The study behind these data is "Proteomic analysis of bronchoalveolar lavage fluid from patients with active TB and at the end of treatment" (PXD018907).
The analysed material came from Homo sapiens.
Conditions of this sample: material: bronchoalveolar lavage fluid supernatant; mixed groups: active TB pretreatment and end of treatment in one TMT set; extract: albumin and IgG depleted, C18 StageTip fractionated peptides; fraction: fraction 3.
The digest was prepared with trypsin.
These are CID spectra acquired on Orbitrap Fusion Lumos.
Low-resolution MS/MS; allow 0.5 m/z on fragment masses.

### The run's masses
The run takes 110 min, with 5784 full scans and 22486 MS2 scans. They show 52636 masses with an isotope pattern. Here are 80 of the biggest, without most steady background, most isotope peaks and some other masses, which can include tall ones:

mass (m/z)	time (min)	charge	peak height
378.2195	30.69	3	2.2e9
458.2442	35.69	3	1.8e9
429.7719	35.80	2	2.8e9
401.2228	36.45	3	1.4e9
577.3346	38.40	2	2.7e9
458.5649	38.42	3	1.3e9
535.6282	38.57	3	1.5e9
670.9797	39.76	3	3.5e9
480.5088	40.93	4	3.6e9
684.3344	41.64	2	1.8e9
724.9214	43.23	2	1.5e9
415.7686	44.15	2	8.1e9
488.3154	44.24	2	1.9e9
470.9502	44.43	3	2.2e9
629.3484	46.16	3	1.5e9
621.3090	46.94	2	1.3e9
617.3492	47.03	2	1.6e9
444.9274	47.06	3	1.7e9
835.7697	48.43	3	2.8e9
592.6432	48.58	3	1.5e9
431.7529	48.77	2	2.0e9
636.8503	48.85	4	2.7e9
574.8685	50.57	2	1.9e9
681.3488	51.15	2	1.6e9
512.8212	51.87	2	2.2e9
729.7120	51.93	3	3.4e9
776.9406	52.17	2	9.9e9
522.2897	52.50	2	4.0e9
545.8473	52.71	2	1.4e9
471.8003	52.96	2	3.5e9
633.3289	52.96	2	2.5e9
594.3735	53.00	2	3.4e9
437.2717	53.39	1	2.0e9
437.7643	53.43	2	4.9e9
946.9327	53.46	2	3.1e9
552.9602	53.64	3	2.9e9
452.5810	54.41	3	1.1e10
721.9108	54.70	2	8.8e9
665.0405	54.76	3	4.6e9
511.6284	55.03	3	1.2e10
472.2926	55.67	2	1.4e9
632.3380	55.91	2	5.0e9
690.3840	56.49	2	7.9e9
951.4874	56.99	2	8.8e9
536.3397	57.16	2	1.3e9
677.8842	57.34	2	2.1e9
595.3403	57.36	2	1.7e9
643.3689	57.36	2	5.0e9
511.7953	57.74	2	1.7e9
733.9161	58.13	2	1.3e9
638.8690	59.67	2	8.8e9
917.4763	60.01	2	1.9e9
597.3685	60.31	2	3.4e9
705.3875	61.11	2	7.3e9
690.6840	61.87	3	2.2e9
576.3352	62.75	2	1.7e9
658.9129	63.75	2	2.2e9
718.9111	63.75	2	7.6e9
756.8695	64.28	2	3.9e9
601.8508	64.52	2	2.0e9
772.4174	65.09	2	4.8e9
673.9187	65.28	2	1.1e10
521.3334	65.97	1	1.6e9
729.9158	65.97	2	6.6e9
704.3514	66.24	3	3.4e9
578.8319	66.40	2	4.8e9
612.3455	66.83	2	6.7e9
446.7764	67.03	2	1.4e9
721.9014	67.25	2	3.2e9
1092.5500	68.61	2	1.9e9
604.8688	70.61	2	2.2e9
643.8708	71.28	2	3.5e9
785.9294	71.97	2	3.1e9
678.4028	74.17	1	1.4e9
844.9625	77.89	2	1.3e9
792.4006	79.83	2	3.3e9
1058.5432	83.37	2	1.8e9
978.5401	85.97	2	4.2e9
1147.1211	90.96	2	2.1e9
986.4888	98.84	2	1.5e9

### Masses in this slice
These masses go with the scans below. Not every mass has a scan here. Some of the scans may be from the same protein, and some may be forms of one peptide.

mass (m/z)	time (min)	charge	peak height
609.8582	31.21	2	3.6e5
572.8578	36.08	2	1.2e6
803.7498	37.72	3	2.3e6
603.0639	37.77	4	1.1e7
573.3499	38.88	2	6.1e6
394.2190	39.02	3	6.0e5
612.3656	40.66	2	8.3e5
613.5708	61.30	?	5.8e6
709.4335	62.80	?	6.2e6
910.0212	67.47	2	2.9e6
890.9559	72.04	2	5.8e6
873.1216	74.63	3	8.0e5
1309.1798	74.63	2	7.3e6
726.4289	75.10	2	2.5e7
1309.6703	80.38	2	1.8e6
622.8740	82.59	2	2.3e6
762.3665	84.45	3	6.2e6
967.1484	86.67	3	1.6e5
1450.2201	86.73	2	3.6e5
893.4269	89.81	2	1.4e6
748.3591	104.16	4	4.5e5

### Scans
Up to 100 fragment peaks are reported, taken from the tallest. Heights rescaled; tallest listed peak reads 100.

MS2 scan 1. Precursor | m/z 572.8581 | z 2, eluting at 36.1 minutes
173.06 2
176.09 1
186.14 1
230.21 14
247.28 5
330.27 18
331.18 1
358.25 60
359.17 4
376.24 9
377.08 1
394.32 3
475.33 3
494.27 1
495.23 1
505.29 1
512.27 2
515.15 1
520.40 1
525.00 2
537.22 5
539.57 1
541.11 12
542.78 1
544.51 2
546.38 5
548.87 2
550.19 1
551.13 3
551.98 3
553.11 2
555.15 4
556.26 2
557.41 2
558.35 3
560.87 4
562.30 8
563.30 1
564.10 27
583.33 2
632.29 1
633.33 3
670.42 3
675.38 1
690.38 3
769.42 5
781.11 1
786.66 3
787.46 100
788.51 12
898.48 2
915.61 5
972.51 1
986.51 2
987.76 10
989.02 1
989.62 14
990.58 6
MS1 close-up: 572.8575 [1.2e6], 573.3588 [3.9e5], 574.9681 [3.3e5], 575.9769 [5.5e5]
Labelled peaks: [(787.46, "y(6)"), (358.25, "b(1) or y(1)-H2O"), (564.10, "prec-H2O++"), (330.27, "a(1)"), (788.51, "y(6) 13C"), (376.24, "y(1)"), (562.30, "y(3)"), (394.32, "y(6)++"), (690.38, "y(5)"), (633.33, "y(4)"), (670.42, "b(5)"), (475.33, "y(2)"), (583.33, "b(4)"), (377.08, "y(1) 13C"), (563.30, "y(3) 13C")]
Candidate peptides:
#1 (tmt)-QPGASVK(tmt) (99%)
From: Probable non-functional immunoglobulin heavy variable 7-81 (IGHV7-81, A0A0B4J1V7)

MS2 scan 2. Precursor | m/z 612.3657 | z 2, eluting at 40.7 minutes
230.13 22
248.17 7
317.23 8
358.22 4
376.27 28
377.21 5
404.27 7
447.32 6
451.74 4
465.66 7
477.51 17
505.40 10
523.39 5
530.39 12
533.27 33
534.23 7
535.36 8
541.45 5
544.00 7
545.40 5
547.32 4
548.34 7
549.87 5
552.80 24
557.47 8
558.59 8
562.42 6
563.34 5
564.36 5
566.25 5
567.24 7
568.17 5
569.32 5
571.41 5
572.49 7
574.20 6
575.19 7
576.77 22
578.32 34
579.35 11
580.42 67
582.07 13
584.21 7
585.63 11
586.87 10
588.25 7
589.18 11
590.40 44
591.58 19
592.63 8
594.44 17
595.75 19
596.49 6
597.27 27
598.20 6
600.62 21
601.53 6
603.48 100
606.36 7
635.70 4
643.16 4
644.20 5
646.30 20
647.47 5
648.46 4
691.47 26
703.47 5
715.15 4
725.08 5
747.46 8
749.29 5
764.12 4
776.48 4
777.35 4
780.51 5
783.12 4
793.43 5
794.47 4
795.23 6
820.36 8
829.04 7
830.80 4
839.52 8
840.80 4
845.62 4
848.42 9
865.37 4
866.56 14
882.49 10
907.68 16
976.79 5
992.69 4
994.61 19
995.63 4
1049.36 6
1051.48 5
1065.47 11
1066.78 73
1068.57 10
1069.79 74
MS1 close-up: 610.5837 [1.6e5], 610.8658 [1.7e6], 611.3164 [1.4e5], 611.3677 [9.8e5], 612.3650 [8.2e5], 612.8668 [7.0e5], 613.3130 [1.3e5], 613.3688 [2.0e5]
Labelled peaks: [(603.48, "prec-H2O++"), (578.32, "y(3)"), (533.27, "b(3)"), (376.27, "y(1) or a(2)"), (691.47, "y(4)"), (646.30, "b(4)"), (477.51, "y(2)"), (907.68, "y(6)"), (579.35, "y(3) 13C"), (505.40, "a(3)"), (848.42, "b(6)"), (317.23, "b(1)"), (747.46, "b(5)"), (534.23, "b(3) 13C"), (404.27, "b(2)"), (647.47, "b(4) 13C"), (358.22, "y(1)-H2O")]
Candidate peptides:
#1 (tmt)-SSEITTK(tmt) (99%)
From: Prothymosin alpha (PTMA, P06454)

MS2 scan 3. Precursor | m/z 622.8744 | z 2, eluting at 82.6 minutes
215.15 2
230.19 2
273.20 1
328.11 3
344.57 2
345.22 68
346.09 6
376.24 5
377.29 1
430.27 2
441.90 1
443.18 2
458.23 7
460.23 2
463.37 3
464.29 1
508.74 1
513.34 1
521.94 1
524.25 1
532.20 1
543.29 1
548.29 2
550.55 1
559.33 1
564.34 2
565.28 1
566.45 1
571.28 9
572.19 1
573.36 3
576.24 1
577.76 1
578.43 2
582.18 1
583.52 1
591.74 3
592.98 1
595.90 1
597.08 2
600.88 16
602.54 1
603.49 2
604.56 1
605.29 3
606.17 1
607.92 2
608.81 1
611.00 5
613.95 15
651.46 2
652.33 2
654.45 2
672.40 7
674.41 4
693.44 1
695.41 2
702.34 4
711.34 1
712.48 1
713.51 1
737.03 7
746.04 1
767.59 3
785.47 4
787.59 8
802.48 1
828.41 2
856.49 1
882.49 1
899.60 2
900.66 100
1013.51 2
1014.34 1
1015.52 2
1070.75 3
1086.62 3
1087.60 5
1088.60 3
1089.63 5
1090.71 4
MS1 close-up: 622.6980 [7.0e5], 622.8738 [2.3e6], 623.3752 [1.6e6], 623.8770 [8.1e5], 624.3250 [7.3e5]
Labelled peaks: [(900.66, "y(8)"), (345.22, "y(3) or b(1)"), (613.95, "prec-H2O++"), (571.28, "b(3)"), (787.59, "y(7)"), (672.40, "b(4)"), (458.23, "b(2)"), (785.47, "b(5)"), (674.41, "y(6)"), (1070.75, "b(8)"), (767.59, "b(5)-H2O"), (573.36, "y(5)"), (654.45, "b(4)-H2O"), (1013.51, "b(7)"), (215.15, "y(2)-NH3"), (430.27, "a(2)"), (572.19, "b(3) 13C"), (1014.34, "b(7) 13C")]
Candidate peptides:
#1 (tmt)-DILTIDIGR (99%)
From: Extracellular matrix protein 1 (ECM1, Q16610)

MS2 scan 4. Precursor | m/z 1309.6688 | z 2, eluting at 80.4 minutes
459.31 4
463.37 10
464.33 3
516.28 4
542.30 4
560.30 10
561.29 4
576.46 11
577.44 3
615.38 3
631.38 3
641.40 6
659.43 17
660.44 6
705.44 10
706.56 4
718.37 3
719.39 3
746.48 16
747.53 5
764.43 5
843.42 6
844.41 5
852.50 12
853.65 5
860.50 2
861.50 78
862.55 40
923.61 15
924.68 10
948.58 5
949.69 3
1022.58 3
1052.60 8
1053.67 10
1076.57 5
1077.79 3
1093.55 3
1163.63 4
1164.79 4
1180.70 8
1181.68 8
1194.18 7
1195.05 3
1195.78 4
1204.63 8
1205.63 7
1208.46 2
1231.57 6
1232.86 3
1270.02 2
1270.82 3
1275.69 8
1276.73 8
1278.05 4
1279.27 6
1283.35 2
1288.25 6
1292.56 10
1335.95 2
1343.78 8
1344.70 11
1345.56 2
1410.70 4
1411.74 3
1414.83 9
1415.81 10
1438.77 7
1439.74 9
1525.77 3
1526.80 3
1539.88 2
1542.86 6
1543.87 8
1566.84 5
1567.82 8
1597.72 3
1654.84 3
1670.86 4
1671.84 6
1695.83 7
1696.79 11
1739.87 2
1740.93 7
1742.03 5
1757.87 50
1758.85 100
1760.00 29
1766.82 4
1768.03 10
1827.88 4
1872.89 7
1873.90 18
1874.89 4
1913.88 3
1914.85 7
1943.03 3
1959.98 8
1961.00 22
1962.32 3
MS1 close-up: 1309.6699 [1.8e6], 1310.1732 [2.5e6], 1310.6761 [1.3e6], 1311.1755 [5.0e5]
Labelled peaks: [(861.50, "b(6)"), (1757.87, "y(13)"), (862.55, "b(6) 13C"), (659.43, "b(4)"), (746.48, "b(5)"), (923.61, "y(6)"), (852.50, "y(5)"), (576.46, "y(3)"), (705.44, "y(4)"), (560.30, "b(3)"), (463.37, "y(2)"), (924.68, "y(6) 13C"), (1414.83, "y(10)"), (1204.63, "b(9)"), (1343.78, "y(9)"), (1052.60, "y(7)"), (1180.70, "y(8)"), (1959.98, "y(15)"), (1275.69, "b(10)"), (1543.87, "y(11) 13C"), (1872.89, "y(14)"), (1438.77, "b(11)"), (1695.83, "b(13)"), (1740.93, "y(13)-NH3"), (1205.63, "b(9) 13C"), (1542.86, "y(11)"), (843.42, "b(6)-H2O"), (641.40, "b(4)-H2O"), (660.44, "b(4) 13C"), (1742.03, "y(13)-NH3 13C"), (853.65, "y(5) 13C"), (747.53, "b(5) 13C"), (1566.84, "b(12)"), (1076.57, "b(8)"), (948.58, "b(7)"), (542.30, "b(3)-H2O"), (459.31, "b(2)"), (706.56, "y(4) 13C"), (1766.82, "b(14)"), (1163.63, "y(8)-NH3"), (1410.70, "a(11)"), (561.29, "b(3) 13C"), (1670.86, "y(12)"), (718.37, "a(5)"), (577.44, "y(3) 13C"), (631.38, "a(4)"), (949.69, "b(7) 13C"), (1943.03, "y(15)-NH3"), (1913.88, "b(15)"), (1525.77, "y(11)-NH3"), (464.33, "y(2) 13C"), (1739.87, "y(13)-H2O")]
Candidate peptides:
#1 (tmt)-QTTVSN(deam)SQQAYQEAFEISK(tmt) (99%)
From: 14-3-3 protein beta/alpha (YWHAB, P31946)

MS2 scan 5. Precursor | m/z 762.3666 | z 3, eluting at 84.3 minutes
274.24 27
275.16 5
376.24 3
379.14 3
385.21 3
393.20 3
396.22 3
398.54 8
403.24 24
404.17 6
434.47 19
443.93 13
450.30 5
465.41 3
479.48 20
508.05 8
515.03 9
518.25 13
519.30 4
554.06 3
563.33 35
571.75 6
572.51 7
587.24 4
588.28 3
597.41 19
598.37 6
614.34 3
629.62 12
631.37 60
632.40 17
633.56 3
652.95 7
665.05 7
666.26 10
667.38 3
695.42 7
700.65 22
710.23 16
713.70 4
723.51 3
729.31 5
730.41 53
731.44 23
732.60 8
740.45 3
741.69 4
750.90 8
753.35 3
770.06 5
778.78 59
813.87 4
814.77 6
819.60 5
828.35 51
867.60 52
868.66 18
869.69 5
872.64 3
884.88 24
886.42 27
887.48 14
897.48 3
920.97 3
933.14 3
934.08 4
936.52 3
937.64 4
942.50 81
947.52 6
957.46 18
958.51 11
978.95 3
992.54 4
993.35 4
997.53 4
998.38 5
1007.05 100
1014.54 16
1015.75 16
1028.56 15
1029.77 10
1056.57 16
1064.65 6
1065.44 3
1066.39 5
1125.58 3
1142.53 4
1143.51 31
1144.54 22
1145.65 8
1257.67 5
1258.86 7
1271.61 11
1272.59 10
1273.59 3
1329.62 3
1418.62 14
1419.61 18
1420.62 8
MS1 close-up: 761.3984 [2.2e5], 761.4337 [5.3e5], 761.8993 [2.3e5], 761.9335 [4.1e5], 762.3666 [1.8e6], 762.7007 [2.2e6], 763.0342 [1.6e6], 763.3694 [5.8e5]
Labelled peaks: [(631.37, "y(5)"), (778.78, "b(11)++"), (730.41, "y(6)"), (867.60, "y(7)"), (828.35, "b(12)++"), (1143.51, "b(8)"), (886.42, "b(5)"), (274.24, "y(2)"), (884.88, "b(13)++"), (403.24, "y(3)"), (731.44, "y(6) 13C"), (700.65, "y(12)++"), (1144.54, "b(8) 13C"), (479.48, "b(6)++"), (597.41, "b(3)"), (434.47, "y(7)++"), (868.66, "y(7) 13C"), (957.46, "b(6)"), (632.40, "y(5) 13C"), (1014.54, "y(8)"), (710.23, "b(10)++"), (1028.56, "b(7)"), (1418.62, "b(10)"), (887.48, "b(5) 13C"), (443.93, "y(11)+++ or b(5)++"), (518.25, "y(4)"), (629.62, "y(10)++"), (1271.61, "b(9)"), (958.51, "b(6) 13C"), (1272.59, "b(9) 13C"), (665.05, "y(11)++"), (598.37, "b(3) 13C"), (404.17, "y(3) 13C"), (1257.67, "y(10)"), (450.30, "b(2)"), (519.30, "y(4) 13C"), (1142.53, "y(9)"), (393.20, "b(1)"), (385.21, "y(3)-H2O"), (614.34, "y(5)-NH3")]
Candidate peptides:
#1 (tmt)-YGFC(cam)EAADQFHVLDEVR (99%)
From: Complement component C8 gamma chain (C8G, P07360)

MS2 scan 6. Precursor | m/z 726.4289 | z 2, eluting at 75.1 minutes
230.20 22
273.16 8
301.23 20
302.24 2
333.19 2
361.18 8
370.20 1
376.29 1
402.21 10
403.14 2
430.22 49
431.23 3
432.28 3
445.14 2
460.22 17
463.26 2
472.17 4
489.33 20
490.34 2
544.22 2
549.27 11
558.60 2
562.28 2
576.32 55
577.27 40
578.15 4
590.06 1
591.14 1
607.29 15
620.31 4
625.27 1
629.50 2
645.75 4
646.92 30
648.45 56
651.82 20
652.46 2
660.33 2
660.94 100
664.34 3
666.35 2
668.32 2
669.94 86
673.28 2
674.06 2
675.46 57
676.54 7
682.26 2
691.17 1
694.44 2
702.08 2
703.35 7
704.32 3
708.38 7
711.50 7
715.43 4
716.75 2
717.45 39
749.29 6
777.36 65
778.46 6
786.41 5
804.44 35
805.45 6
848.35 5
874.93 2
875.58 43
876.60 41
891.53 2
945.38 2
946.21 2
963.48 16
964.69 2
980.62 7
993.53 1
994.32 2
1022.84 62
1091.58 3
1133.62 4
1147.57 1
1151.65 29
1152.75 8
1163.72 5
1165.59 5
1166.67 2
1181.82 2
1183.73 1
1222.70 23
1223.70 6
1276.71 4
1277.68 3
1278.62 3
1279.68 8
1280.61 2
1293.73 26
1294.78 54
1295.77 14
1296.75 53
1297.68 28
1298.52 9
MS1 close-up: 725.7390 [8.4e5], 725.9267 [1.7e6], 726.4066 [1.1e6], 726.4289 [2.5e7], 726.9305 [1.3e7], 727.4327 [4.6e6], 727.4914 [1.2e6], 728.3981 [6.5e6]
Labelled peaks: [(777.36, "b(5)"), (675.46, "y(4)"), (576.32, "y(8)++"), (430.22, "b(2)-H2O"), (875.58, "y(6)"), (717.45, "prec-H2O++"), (1151.65, "y(8)"), (301.23, "b(1)"), (489.33, "y(2)"), (963.48, "b(7)"), (549.27, "a(3)"), (273.16, "a(1)"), (1152.75, "y(8) 13C"), (676.54, "y(4) 13C"), (778.46, "b(5) 13C"), (848.35, "b(6)"), (1133.62, "y(8)-H2O"), (490.34, "y(2) 13C"), (376.29, "y(1)")]
Candidate peptides:
#1 (tmt)-AFELSADLK(tmt) (85%)
From: Short transient receptor potential channel 1 (TRPC1, P48995)

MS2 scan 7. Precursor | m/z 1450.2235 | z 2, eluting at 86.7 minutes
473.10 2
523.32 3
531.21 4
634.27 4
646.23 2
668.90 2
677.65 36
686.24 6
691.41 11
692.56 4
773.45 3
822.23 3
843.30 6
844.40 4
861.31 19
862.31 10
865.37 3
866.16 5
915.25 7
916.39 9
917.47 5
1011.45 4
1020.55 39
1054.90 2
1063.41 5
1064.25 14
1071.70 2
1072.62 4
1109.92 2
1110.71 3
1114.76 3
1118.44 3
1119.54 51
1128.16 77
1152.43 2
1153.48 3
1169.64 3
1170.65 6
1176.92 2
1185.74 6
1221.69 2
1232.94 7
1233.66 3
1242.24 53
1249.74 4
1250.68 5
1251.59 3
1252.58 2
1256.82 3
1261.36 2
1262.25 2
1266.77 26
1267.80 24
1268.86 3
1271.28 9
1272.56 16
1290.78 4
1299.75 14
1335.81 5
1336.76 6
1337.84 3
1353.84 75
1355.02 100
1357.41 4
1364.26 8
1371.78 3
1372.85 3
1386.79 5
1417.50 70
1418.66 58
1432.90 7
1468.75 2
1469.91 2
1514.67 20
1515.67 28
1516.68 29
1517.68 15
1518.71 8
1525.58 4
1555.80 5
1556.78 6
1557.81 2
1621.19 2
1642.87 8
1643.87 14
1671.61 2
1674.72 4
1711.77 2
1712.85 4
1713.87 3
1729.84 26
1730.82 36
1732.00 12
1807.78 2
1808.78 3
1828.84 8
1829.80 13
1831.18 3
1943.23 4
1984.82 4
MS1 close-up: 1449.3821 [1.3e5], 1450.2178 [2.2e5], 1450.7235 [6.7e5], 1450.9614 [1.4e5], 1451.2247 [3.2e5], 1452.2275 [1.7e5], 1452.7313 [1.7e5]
Labelled peaks: [(1353.84, "y(10)"), (1020.55, "y(17)++"), (1730.82, "b(16)"), (1729.84, "y(14)"), (1266.77, "y(9)"), (1267.80, "y(9) 13C"), (861.31, "b(7)"), (1732.00, "b(16) 13C"), (691.41, "y(4)"), (862.31, "b(7) 13C"), (916.39, "y(6)"), (1642.87, "y(13)"), (843.30, "b(7)-H2O"), (1556.78, "y(12) 13C"), (1170.65, "b(10)"), (1336.76, "y(10)-NH3"), (917.47, "y(6) 13C"), (1555.80, "y(12)"), (1335.81, "y(10)-H2O"), (1249.74, "y(9)-NH3"), (531.21, "b(4)"), (1072.62, "y(7)"), (692.56, "y(4) 13C"), (523.32, "y(2)"), (1169.64, "y(8)"), (1153.48, "b(10)-NH3"), (1337.84, "y(10)-NH3 13C"), (646.23, "b(5)"), (1469.91, "y(11) 13C"), (1468.75, "y(11)")]
Candidate peptides:
#1 (ac)-MEDLDQSPLVSSSDSPPRPQPAFK(tmt) (99%)
From: Reticulon-4 (RTN4, Q9NQC3)

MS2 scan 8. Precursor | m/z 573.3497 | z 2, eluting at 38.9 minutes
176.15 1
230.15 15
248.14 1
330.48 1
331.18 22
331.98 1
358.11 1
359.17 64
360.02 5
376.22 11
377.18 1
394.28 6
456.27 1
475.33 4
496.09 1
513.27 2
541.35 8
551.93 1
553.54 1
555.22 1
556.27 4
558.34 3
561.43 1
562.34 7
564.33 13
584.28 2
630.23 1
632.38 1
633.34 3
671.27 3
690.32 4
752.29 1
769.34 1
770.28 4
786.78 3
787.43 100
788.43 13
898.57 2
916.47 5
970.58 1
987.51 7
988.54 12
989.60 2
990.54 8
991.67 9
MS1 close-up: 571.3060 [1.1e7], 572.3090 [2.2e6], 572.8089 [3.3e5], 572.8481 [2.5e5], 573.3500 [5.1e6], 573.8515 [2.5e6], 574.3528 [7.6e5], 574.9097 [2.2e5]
Compared with scan 1, this peptide measures about 0.98 Da heavier. Shared peaks include scan 1's y(1), y(2), y(3), y(4), y(5), y(6) and y(6)++.
Labelled peaks: [(787.43, "y(6)"), (359.17, "b(1)"), (331.18, "a(1)"), (564.33, "prec-H2O++"), (788.43, "y(6) 13C"), (376.22, "y(1)"), (562.34, "y(3)"), (394.28, "y(6)++"), (360.02, "b(1) 13C"), (475.33, "y(2)"), (770.28, "b(6)"), (690.32, "y(5)"), (556.27, "a(4)"), (671.27, "b(5)"), (633.34, "y(4)"), (584.28, "b(4)"), (377.18, "y(1) 13C")]
Candidate peptides:
#1 (tmt)-Q(deam)PGASVK(tmt) (99%)
From: Probable non-functional immunoglobulin heavy variable 7-81 (IGHV7-81, A0A0B4J1V7)

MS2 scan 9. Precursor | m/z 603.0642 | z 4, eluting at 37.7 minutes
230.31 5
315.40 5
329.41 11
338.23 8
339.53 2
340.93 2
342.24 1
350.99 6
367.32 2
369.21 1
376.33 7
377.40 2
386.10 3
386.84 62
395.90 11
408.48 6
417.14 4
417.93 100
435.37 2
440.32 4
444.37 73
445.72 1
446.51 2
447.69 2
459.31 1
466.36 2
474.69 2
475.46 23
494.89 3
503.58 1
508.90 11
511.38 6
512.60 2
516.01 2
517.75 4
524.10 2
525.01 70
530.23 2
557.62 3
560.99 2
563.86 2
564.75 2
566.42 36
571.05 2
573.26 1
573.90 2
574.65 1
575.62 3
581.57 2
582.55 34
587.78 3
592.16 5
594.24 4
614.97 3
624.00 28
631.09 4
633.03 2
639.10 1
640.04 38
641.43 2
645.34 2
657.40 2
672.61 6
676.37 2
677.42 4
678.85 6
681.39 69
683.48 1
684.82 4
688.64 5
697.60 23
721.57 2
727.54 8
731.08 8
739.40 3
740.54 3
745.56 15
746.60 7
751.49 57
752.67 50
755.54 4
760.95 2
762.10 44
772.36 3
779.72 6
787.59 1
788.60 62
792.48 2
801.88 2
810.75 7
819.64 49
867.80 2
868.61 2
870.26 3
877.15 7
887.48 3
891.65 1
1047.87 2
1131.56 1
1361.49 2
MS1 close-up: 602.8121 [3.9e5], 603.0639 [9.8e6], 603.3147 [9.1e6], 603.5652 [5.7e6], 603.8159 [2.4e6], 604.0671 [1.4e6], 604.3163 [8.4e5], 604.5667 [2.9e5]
Labelled peaks: [(417.93, "y(3)++"), (444.37, "b(6)++"), (525.01, "y(5)++"), (681.39, "b(10)++"), (788.60, "b(12)++"), (386.84, "b(5)++"), (819.64, "y(10)++"), (762.10, "y(9)++"), (640.04, "y(7)++"), (566.42, "b(8)++"), (582.55, "y(6)++"), (624.00, "b(9)++"), (697.60, "y(8)++"), (475.46, "y(4)++"), (508.90, "b(7)++"), (329.41, "b(4)++"), (731.08, "b(11)++"), (376.33, "y(1)"), (877.15, "y(11)++"), (511.38, "b(3)-NH3"), (440.32, "b(2)-NH3"), (887.48, "b(6)"), (772.36, "b(5)"), (367.32, "y(2)++"), (377.40, "y(1) 13C")]
Candidate peptides:
#1 (tmt)-RAAEDDEDDDVDTK(tmt)K(tmt) (99%)
From: Prothymosin alpha (PTMA, P06454)

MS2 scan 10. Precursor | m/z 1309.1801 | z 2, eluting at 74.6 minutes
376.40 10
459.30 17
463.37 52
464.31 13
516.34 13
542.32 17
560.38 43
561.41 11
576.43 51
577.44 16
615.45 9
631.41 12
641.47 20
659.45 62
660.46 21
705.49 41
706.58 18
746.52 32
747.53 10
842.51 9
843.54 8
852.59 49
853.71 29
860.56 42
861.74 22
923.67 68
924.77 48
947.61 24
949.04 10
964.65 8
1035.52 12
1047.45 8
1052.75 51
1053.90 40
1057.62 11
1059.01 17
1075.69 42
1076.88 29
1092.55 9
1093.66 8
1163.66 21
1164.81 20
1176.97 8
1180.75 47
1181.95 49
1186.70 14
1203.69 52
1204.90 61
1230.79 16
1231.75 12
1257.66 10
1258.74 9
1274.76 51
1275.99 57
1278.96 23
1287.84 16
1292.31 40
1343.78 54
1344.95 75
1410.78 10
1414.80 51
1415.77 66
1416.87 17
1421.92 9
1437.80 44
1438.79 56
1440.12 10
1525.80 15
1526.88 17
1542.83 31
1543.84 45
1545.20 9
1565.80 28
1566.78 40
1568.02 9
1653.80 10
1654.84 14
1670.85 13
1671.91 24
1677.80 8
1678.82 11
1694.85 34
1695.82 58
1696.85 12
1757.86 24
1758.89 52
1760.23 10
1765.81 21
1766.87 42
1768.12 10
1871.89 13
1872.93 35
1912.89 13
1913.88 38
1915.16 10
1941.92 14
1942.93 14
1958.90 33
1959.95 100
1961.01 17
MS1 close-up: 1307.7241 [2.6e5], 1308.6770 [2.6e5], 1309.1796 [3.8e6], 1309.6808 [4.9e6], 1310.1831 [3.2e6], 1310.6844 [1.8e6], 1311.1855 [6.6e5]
Against scan 4, the neutral mass is about 0.98 Da lighter. Recurring here: scan 4's y(6), y(7), y(8), y(9), y(10), y(11), y(12) and y(13).
Labelled peaks: [(923.67, "y(6)"), (659.45, "b(4)"), (1343.78, "y(9)"), (1203.69, "b(9)"), (463.37, "y(2)"), (1274.76, "b(10)"), (1052.75, "y(7)"), (576.43, "y(3)"), (1414.80, "y(10)"), (852.59, "y(5)"), (924.77, "y(6) 13C"), (1180.75, "y(8)"), (1437.80, "b(11)"), (560.38, "b(3)"), (1075.69, "b(8)"), (860.56, "b(6)"), (705.49, "y(4)"), (1053.90, "y(7) 13C"), (1694.85, "b(13)"), (1958.90, "y(15)"), (746.52, "b(5)"), (1542.83, "y(11)"), (853.71, "y(5) 13C"), (1076.88, "b(8) 13C"), (1565.80, "b(12)"), (1757.86, "y(13)"), (947.61, "b(7)"), (861.74, "b(6) 13C"), (1765.81, "b(14)"), (1163.66, "y(8)-NH3"), (660.46, "b(4) 13C"), (641.47, "b(4)-H2O"), (706.58, "y(4) 13C"), (459.30, "b(2)"), (1526.88, "y(11)-NH3 13C"), (542.32, "b(3)-H2O"), (577.44, "y(3) 13C"), (1525.80, "y(11)-NH3"), (1186.70, "b(9)-NH3"), (1670.85, "y(12)"), (1871.89, "y(14)"), (464.31, "y(2) 13C"), (1912.89, "b(15)"), (631.41, "a(4)"), (1057.62, "b(8)-H2O"), (561.41, "b(3) 13C"), (747.53, "b(5) 13C"), (376.40, "y(1)"), (1257.66, "b(10)-NH3"), (1258.74, "b(10)-NH3 13C"), (842.51, "b(6)-H2O"), (1677.80, "b(13)-NH3")]
Candidate peptides:
#1 (tmt)-QTTVSNSQQAYQEAFEISK(tmt) (99%)
From: 14-3-3 protein beta/alpha (YWHAB, P31946)

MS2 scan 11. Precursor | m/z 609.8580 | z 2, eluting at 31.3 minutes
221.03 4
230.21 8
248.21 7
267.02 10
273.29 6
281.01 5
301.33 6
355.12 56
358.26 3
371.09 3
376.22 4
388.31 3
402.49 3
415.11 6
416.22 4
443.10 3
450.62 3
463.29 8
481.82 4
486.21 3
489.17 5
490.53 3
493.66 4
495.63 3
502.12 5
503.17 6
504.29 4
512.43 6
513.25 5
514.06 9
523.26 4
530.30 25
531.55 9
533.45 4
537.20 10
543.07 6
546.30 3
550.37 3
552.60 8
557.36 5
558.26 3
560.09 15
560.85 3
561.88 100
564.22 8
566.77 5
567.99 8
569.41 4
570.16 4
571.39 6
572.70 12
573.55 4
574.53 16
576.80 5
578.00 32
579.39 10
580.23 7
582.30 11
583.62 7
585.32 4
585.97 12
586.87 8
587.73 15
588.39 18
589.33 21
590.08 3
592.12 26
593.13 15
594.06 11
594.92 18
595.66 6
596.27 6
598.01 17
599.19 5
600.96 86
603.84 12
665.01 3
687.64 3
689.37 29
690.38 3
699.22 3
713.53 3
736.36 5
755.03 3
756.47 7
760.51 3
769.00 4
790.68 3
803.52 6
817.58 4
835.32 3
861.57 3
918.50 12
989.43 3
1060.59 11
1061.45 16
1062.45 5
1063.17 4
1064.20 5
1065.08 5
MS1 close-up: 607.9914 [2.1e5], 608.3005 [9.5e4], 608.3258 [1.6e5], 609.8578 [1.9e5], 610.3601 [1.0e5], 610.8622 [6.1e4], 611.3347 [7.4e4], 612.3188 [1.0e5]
Labelled peaks: [(600.96, "prec-H2O++"), (689.37, "y(4)"), (592.12, "y(3)"), (530.30, "b(3)"), (918.50, "y(6)"), (463.29, "y(2)"), (756.47, "b(5)"), (273.29, "a(1)"), (301.33, "b(1)"), (376.22, "y(1)"), (817.58, "y(5)"), (690.38, "y(4) 13C"), (358.26, "y(1)-H2O")]
Candidate peptides:
#1 (tmt)-ATQPESK(tmt) (98%)
From: 14-3-3 protein beta/alpha (YWHAB, P31946)

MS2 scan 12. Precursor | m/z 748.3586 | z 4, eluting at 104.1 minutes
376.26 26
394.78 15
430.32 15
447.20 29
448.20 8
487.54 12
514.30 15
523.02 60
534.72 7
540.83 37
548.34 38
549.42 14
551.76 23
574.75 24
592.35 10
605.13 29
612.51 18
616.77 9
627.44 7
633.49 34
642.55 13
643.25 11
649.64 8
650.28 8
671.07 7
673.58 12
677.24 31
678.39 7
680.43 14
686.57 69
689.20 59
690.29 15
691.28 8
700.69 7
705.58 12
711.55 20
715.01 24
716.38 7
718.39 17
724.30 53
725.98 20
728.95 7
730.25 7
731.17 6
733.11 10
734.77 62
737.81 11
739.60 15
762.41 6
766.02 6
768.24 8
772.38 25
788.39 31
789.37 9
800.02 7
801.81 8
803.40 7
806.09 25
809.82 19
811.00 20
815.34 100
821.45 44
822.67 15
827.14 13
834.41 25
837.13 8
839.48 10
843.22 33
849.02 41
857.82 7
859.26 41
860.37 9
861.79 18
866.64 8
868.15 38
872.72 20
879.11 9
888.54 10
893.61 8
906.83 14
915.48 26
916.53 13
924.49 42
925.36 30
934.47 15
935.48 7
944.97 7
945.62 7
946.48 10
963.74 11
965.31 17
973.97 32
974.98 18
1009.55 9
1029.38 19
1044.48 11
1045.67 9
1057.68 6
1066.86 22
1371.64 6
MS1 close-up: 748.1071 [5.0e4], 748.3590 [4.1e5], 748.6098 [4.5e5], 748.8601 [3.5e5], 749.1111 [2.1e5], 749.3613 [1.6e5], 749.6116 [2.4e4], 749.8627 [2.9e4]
Labelled peaks: [(686.57, "b(12)++"), (689.20, "b(5)"), (821.45, "y(6)"), (924.49, "y(15)++"), (548.34, "y(3)"), (868.15, "y(14)++"), (973.97, "y(16)++"), (677.24, "y(4)"), (788.39, "b(6)"), (447.20, "y(2)"), (376.26, "y(1)"), (715.01, "b(13)++"), (1066.86, "y(18)++"), (430.32, "b(2) or y(2)-NH3"), (934.47, "y(7)"), (690.29, "b(5) 13C"), (549.42, "y(3) 13C"), (906.83, "b(16)++"), (827.14, "b(15)++"), (1044.48, "b(9)"), (963.74, "b(17)++"), (789.37, "b(6) 13C"), (1009.55, "y(17)++"), (1045.67, "b(9) 13C"), (448.20, "y(2) 13C"), (803.40, "y(6)-H2O"), (678.39, "y(4) 13C"), (716.38, "y(5)-H2O"), (935.48, "y(7) 13C"), (1371.64, "b(12)"), (1057.68, "y(18)-H2O++")]
Candidate peptides:
#1 (tmt)-AEGSDVANAVLDGADC(cam)IMLSGETAK(tmt) with a calcium ion in place of two protons (+37.947 Da); the site is not settled (90%)
From: Pyruvate kinase PKM (PKM, P14618)

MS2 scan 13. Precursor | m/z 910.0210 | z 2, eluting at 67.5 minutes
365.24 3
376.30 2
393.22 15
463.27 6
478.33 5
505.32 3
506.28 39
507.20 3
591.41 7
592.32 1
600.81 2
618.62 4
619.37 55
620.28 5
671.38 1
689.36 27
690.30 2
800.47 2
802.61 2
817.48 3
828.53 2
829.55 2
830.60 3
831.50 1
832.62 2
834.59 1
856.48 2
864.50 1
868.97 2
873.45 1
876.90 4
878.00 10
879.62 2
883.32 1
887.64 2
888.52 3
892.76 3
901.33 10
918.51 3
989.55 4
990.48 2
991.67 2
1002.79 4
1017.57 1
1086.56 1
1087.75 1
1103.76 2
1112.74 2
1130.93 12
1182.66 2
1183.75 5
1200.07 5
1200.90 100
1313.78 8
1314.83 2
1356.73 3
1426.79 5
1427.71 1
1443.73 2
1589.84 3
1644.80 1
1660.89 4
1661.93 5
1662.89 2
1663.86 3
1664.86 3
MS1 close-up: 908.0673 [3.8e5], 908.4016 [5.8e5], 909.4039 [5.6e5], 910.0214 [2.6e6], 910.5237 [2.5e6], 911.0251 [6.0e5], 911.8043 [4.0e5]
Against scan 11, this peptide measures about 600.33 Da heavier. Recurring here: that scan's y(1), y(2), y(4), y(5) and y(6). Shifted by that mass: that scan's b(5) to 1356.73 (b(10) here).
Labelled peaks: [(619.37, "b(3)"), (506.28, "b(2)"), (689.36, "y(4)"), (393.22, "b(1)"), (1313.78, "y(10)"), (591.41, "a(3)"), (463.27, "y(2)"), (620.28, "b(3) 13C"), (478.33, "a(2)"), (989.55, "y(7)"), (365.24, "a(1)"), (507.20, "b(2) 13C"), (830.60, "b(5)"), (1356.73, "b(10)"), (817.48, "y(5)"), (918.51, "y(6)"), (376.30, "y(1)"), (800.47, "y(5)-NH3"), (990.48, "y(7) 13C"), (1112.74, "b(8)-H2O"), (600.81, "y(9)++"), (1182.66, "y(9)-H2O"), (690.30, "y(4) 13C"), (1314.83, "y(10) 13C"), (1443.73, "b(11)"), (831.50, "b(5) 13C")]
Candidate peptides:
#1 (tmt)-YLIPNATQPESK(tmt) (99%)
From: 14-3-3 protein beta/alpha (YWHAB, P31946)

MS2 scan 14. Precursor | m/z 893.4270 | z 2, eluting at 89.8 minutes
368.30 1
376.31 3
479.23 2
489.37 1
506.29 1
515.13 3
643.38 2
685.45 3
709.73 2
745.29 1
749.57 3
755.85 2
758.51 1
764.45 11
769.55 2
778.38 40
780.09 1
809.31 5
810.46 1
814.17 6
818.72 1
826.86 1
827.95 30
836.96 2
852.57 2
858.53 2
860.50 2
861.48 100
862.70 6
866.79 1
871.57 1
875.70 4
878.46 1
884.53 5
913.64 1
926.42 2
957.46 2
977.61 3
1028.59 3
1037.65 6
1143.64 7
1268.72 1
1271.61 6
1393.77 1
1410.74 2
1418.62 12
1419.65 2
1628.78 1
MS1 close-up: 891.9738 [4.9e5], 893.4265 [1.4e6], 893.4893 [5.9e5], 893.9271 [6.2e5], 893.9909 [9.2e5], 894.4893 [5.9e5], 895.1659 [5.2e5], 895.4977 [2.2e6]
Relative to scan 5, the neutral mass is about 499.24 Da lighter. Shared peaks include that scan's b(6), b(7), b(8), b(9), b(10), b(11)++ and b(12)++. Moved by the same mass: scan 5's y(7) to 368.30 (y(3) here), y(9) to 643.38 (y(5) here).
Labelled peaks: [(778.38, "b(11)++"), (827.95, "b(12)++"), (1418.62, "b(10)"), (1143.64, "b(8)"), (1271.61, "b(9)"), (884.53, "prec-H2O++"), (1028.59, "b(7)"), (1419.65, "b(10) 13C"), (957.46, "b(6)"), (643.38, "y(5)"), (368.30, "y(3)")]
Candidate peptides:
#1 (tmt)-YGFC(cam)EAADQFHVL (99%)
From: Complement component C8 gamma chain (C8G, P07360)

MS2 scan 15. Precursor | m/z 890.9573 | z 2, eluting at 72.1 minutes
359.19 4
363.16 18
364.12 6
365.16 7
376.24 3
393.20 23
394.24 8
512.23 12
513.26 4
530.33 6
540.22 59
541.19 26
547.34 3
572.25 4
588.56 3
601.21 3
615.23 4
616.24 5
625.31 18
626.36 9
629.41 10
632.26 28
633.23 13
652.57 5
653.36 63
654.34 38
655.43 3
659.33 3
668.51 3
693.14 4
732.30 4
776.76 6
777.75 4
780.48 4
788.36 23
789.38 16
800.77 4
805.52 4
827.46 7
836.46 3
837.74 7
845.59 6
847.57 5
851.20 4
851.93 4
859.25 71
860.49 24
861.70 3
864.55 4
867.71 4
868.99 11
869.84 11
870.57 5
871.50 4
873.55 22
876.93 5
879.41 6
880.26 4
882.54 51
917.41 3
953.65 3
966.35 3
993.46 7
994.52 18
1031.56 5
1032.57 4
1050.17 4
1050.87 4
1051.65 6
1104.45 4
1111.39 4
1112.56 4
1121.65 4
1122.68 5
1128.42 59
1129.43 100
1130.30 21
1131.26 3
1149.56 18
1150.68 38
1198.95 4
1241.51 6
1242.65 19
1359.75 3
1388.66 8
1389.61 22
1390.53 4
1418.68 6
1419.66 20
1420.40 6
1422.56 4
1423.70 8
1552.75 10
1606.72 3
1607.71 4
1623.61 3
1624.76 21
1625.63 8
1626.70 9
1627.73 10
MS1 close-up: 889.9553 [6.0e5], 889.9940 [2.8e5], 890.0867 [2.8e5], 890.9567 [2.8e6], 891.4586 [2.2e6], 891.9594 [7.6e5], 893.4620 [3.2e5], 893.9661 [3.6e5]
Labelled peaks: [(653.36, "b(3)"), (540.22, "b(2)"), (1128.42, "y(11)"), (632.26, "y(6)"), (541.19, "b(2) 13C"), (393.20, "b(1)"), (788.36, "y(8)"), (363.16, "y(3)"), (625.31, "a(3)"), (1149.56, "b(8)"), (633.23, "y(6) 13C"), (512.23, "a(2)"), (394.24, "b(1) 13C"), (1388.66, "y(13)"), (365.16, "a(1)"), (993.46, "b(6)"), (1241.51, "y(12)"), (364.12, "y(3) 13C"), (1418.68, "b(11)"), (847.57, "b(5)-NH3"), (1031.56, "y(10)"), (615.23, "y(6)-NH3"), (864.55, "b(5)"), (732.30, "b(4)-H2O"), (917.41, "y(9)"), (836.46, "a(5)"), (1606.72, "b(13)")]
Candidate peptides:
#1 (tmt)-YFIPNEGVPGDSTR (99%)
From: Beta-microseminoprotein (MSMB, P08118)

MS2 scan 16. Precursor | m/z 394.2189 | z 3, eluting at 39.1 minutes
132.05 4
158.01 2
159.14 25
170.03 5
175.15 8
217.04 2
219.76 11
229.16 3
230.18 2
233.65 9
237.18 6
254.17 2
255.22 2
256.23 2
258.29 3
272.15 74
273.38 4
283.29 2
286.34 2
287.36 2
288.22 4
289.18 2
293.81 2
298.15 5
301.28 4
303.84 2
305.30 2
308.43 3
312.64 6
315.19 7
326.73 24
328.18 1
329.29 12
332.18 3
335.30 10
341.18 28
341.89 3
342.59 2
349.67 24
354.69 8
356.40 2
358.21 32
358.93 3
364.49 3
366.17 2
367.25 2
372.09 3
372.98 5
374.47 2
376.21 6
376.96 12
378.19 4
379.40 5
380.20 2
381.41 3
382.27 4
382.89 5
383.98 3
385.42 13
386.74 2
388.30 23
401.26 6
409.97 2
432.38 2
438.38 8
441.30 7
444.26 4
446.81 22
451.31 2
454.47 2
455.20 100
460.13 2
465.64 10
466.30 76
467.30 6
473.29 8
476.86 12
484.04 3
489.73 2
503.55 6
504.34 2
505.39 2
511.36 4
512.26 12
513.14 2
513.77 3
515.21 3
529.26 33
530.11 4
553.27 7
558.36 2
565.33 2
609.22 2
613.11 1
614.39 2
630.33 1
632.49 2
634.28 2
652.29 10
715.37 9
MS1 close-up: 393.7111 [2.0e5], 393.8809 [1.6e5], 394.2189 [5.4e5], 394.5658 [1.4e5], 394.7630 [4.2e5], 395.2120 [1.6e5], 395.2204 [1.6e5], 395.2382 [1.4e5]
Labelled peaks: [(455.20, "b(5)++"), (466.30, "b(2)"), (272.15, "y(2)"), (529.26, "y(4)"), (358.21, "y(5)++"), (159.14, "Imm-W"), (349.67, "y(5)-NH3++ or y(5)-H2O++"), (326.73, "b(3)++"), (388.30, "prec-H2O+++"), (329.29, "b(1)"), (512.26, "y(4)-NH3"), (652.29, "b(3)"), (233.65, "b(2)++"), (715.37, "y(5)"), (175.15, "y(1)"), (401.26, "y(3)"), (467.30, "b(2) 13C"), (301.28, "a(1)"), (530.11, "y(4) 13C"), (513.14, "y(4)-NH3 13C"), (254.17, "y(2)-H2O")]
Candidate peptides:
#1 (tmt)-VHWQEPR (99%)
From: Tyrosine-protein kinase receptor UFO (AXL, P30530)

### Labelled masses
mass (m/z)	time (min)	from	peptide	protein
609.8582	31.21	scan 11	(tmt)-ATQPESK(tmt)	YWHAB
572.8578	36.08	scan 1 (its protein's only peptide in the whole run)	(tmt)-QPGASVK(tmt)	IGHV7-81 (rests on one peptide)
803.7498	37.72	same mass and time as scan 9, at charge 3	(tmt)-RAAEDDEDDDVDTK(tmt)K(tmt)	PTMA
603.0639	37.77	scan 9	(tmt)-RAAEDDEDDDVDTK(tmt)K(tmt)	PTMA
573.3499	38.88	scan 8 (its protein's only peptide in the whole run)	(tmt)-Q(deam)PGASVK(tmt)	IGHV7-81 (rests on one peptide)
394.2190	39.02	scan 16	(tmt)-VHWQEPR	AXL
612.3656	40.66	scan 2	(tmt)-SSEITTK(tmt)	PTMA
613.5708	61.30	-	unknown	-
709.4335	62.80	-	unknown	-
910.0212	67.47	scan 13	(tmt)-YLIPNATQPESK(tmt)	YWHAB
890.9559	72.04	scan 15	(tmt)-YFIPNEGVPGDSTR	MSMB
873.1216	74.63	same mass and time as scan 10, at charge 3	(tmt)-QTTVSNSQQAYQEAFEISK(tmt)	YWHAB
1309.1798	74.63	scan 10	(tmt)-QTTVSNSQQAYQEAFEISK(tmt)	YWHAB
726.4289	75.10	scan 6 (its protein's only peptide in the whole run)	(tmt)-AFELSADLK(tmt)	TRPC1 (rests on one peptide)
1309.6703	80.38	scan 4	(tmt)-QTTVSN(deam)SQQAYQEAFEISK(tmt)	YWHAB
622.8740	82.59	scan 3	(tmt)-DILTIDIGR	ECM1
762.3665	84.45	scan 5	(tmt)-YGFC(cam)EAADQFHVLDEVR	C8G
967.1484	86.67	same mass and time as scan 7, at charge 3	(ac)-MEDLDQSPLVSSSDSPPRPQPAFK(tmt)	RTN4
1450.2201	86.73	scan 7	(ac)-MEDLDQSPLVSSSDSPPRPQPAFK(tmt)	RTN4
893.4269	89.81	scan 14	(tmt)-YGFC(cam)EAADQFHVL	C8G
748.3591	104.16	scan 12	(tmt)-AEGSDVANAVLDGADC(cam)IMLSGETAK(tmt) with a calcium ion in place of two protons (+37.947 Da); the site is not settled	PKM

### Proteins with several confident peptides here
- Scans 2 and 9: 2 peptides of Prothymosin alpha (PTMA, P06454). These scans cover residues 9-15 and 90-104 of its 111 residues.
- Scans 4, 10, 11 and 13: 3 peptides of 14-3-3 protein beta/alpha (YWHAB, P31946). These scans cover residues 106-117 and 141-159 of its 246 residues.
- Scans 5 and 14: 2 peptides of Complement component C8 gamma chain (C8G, P07360). These scans cover residues 185-201 of its 202 residues.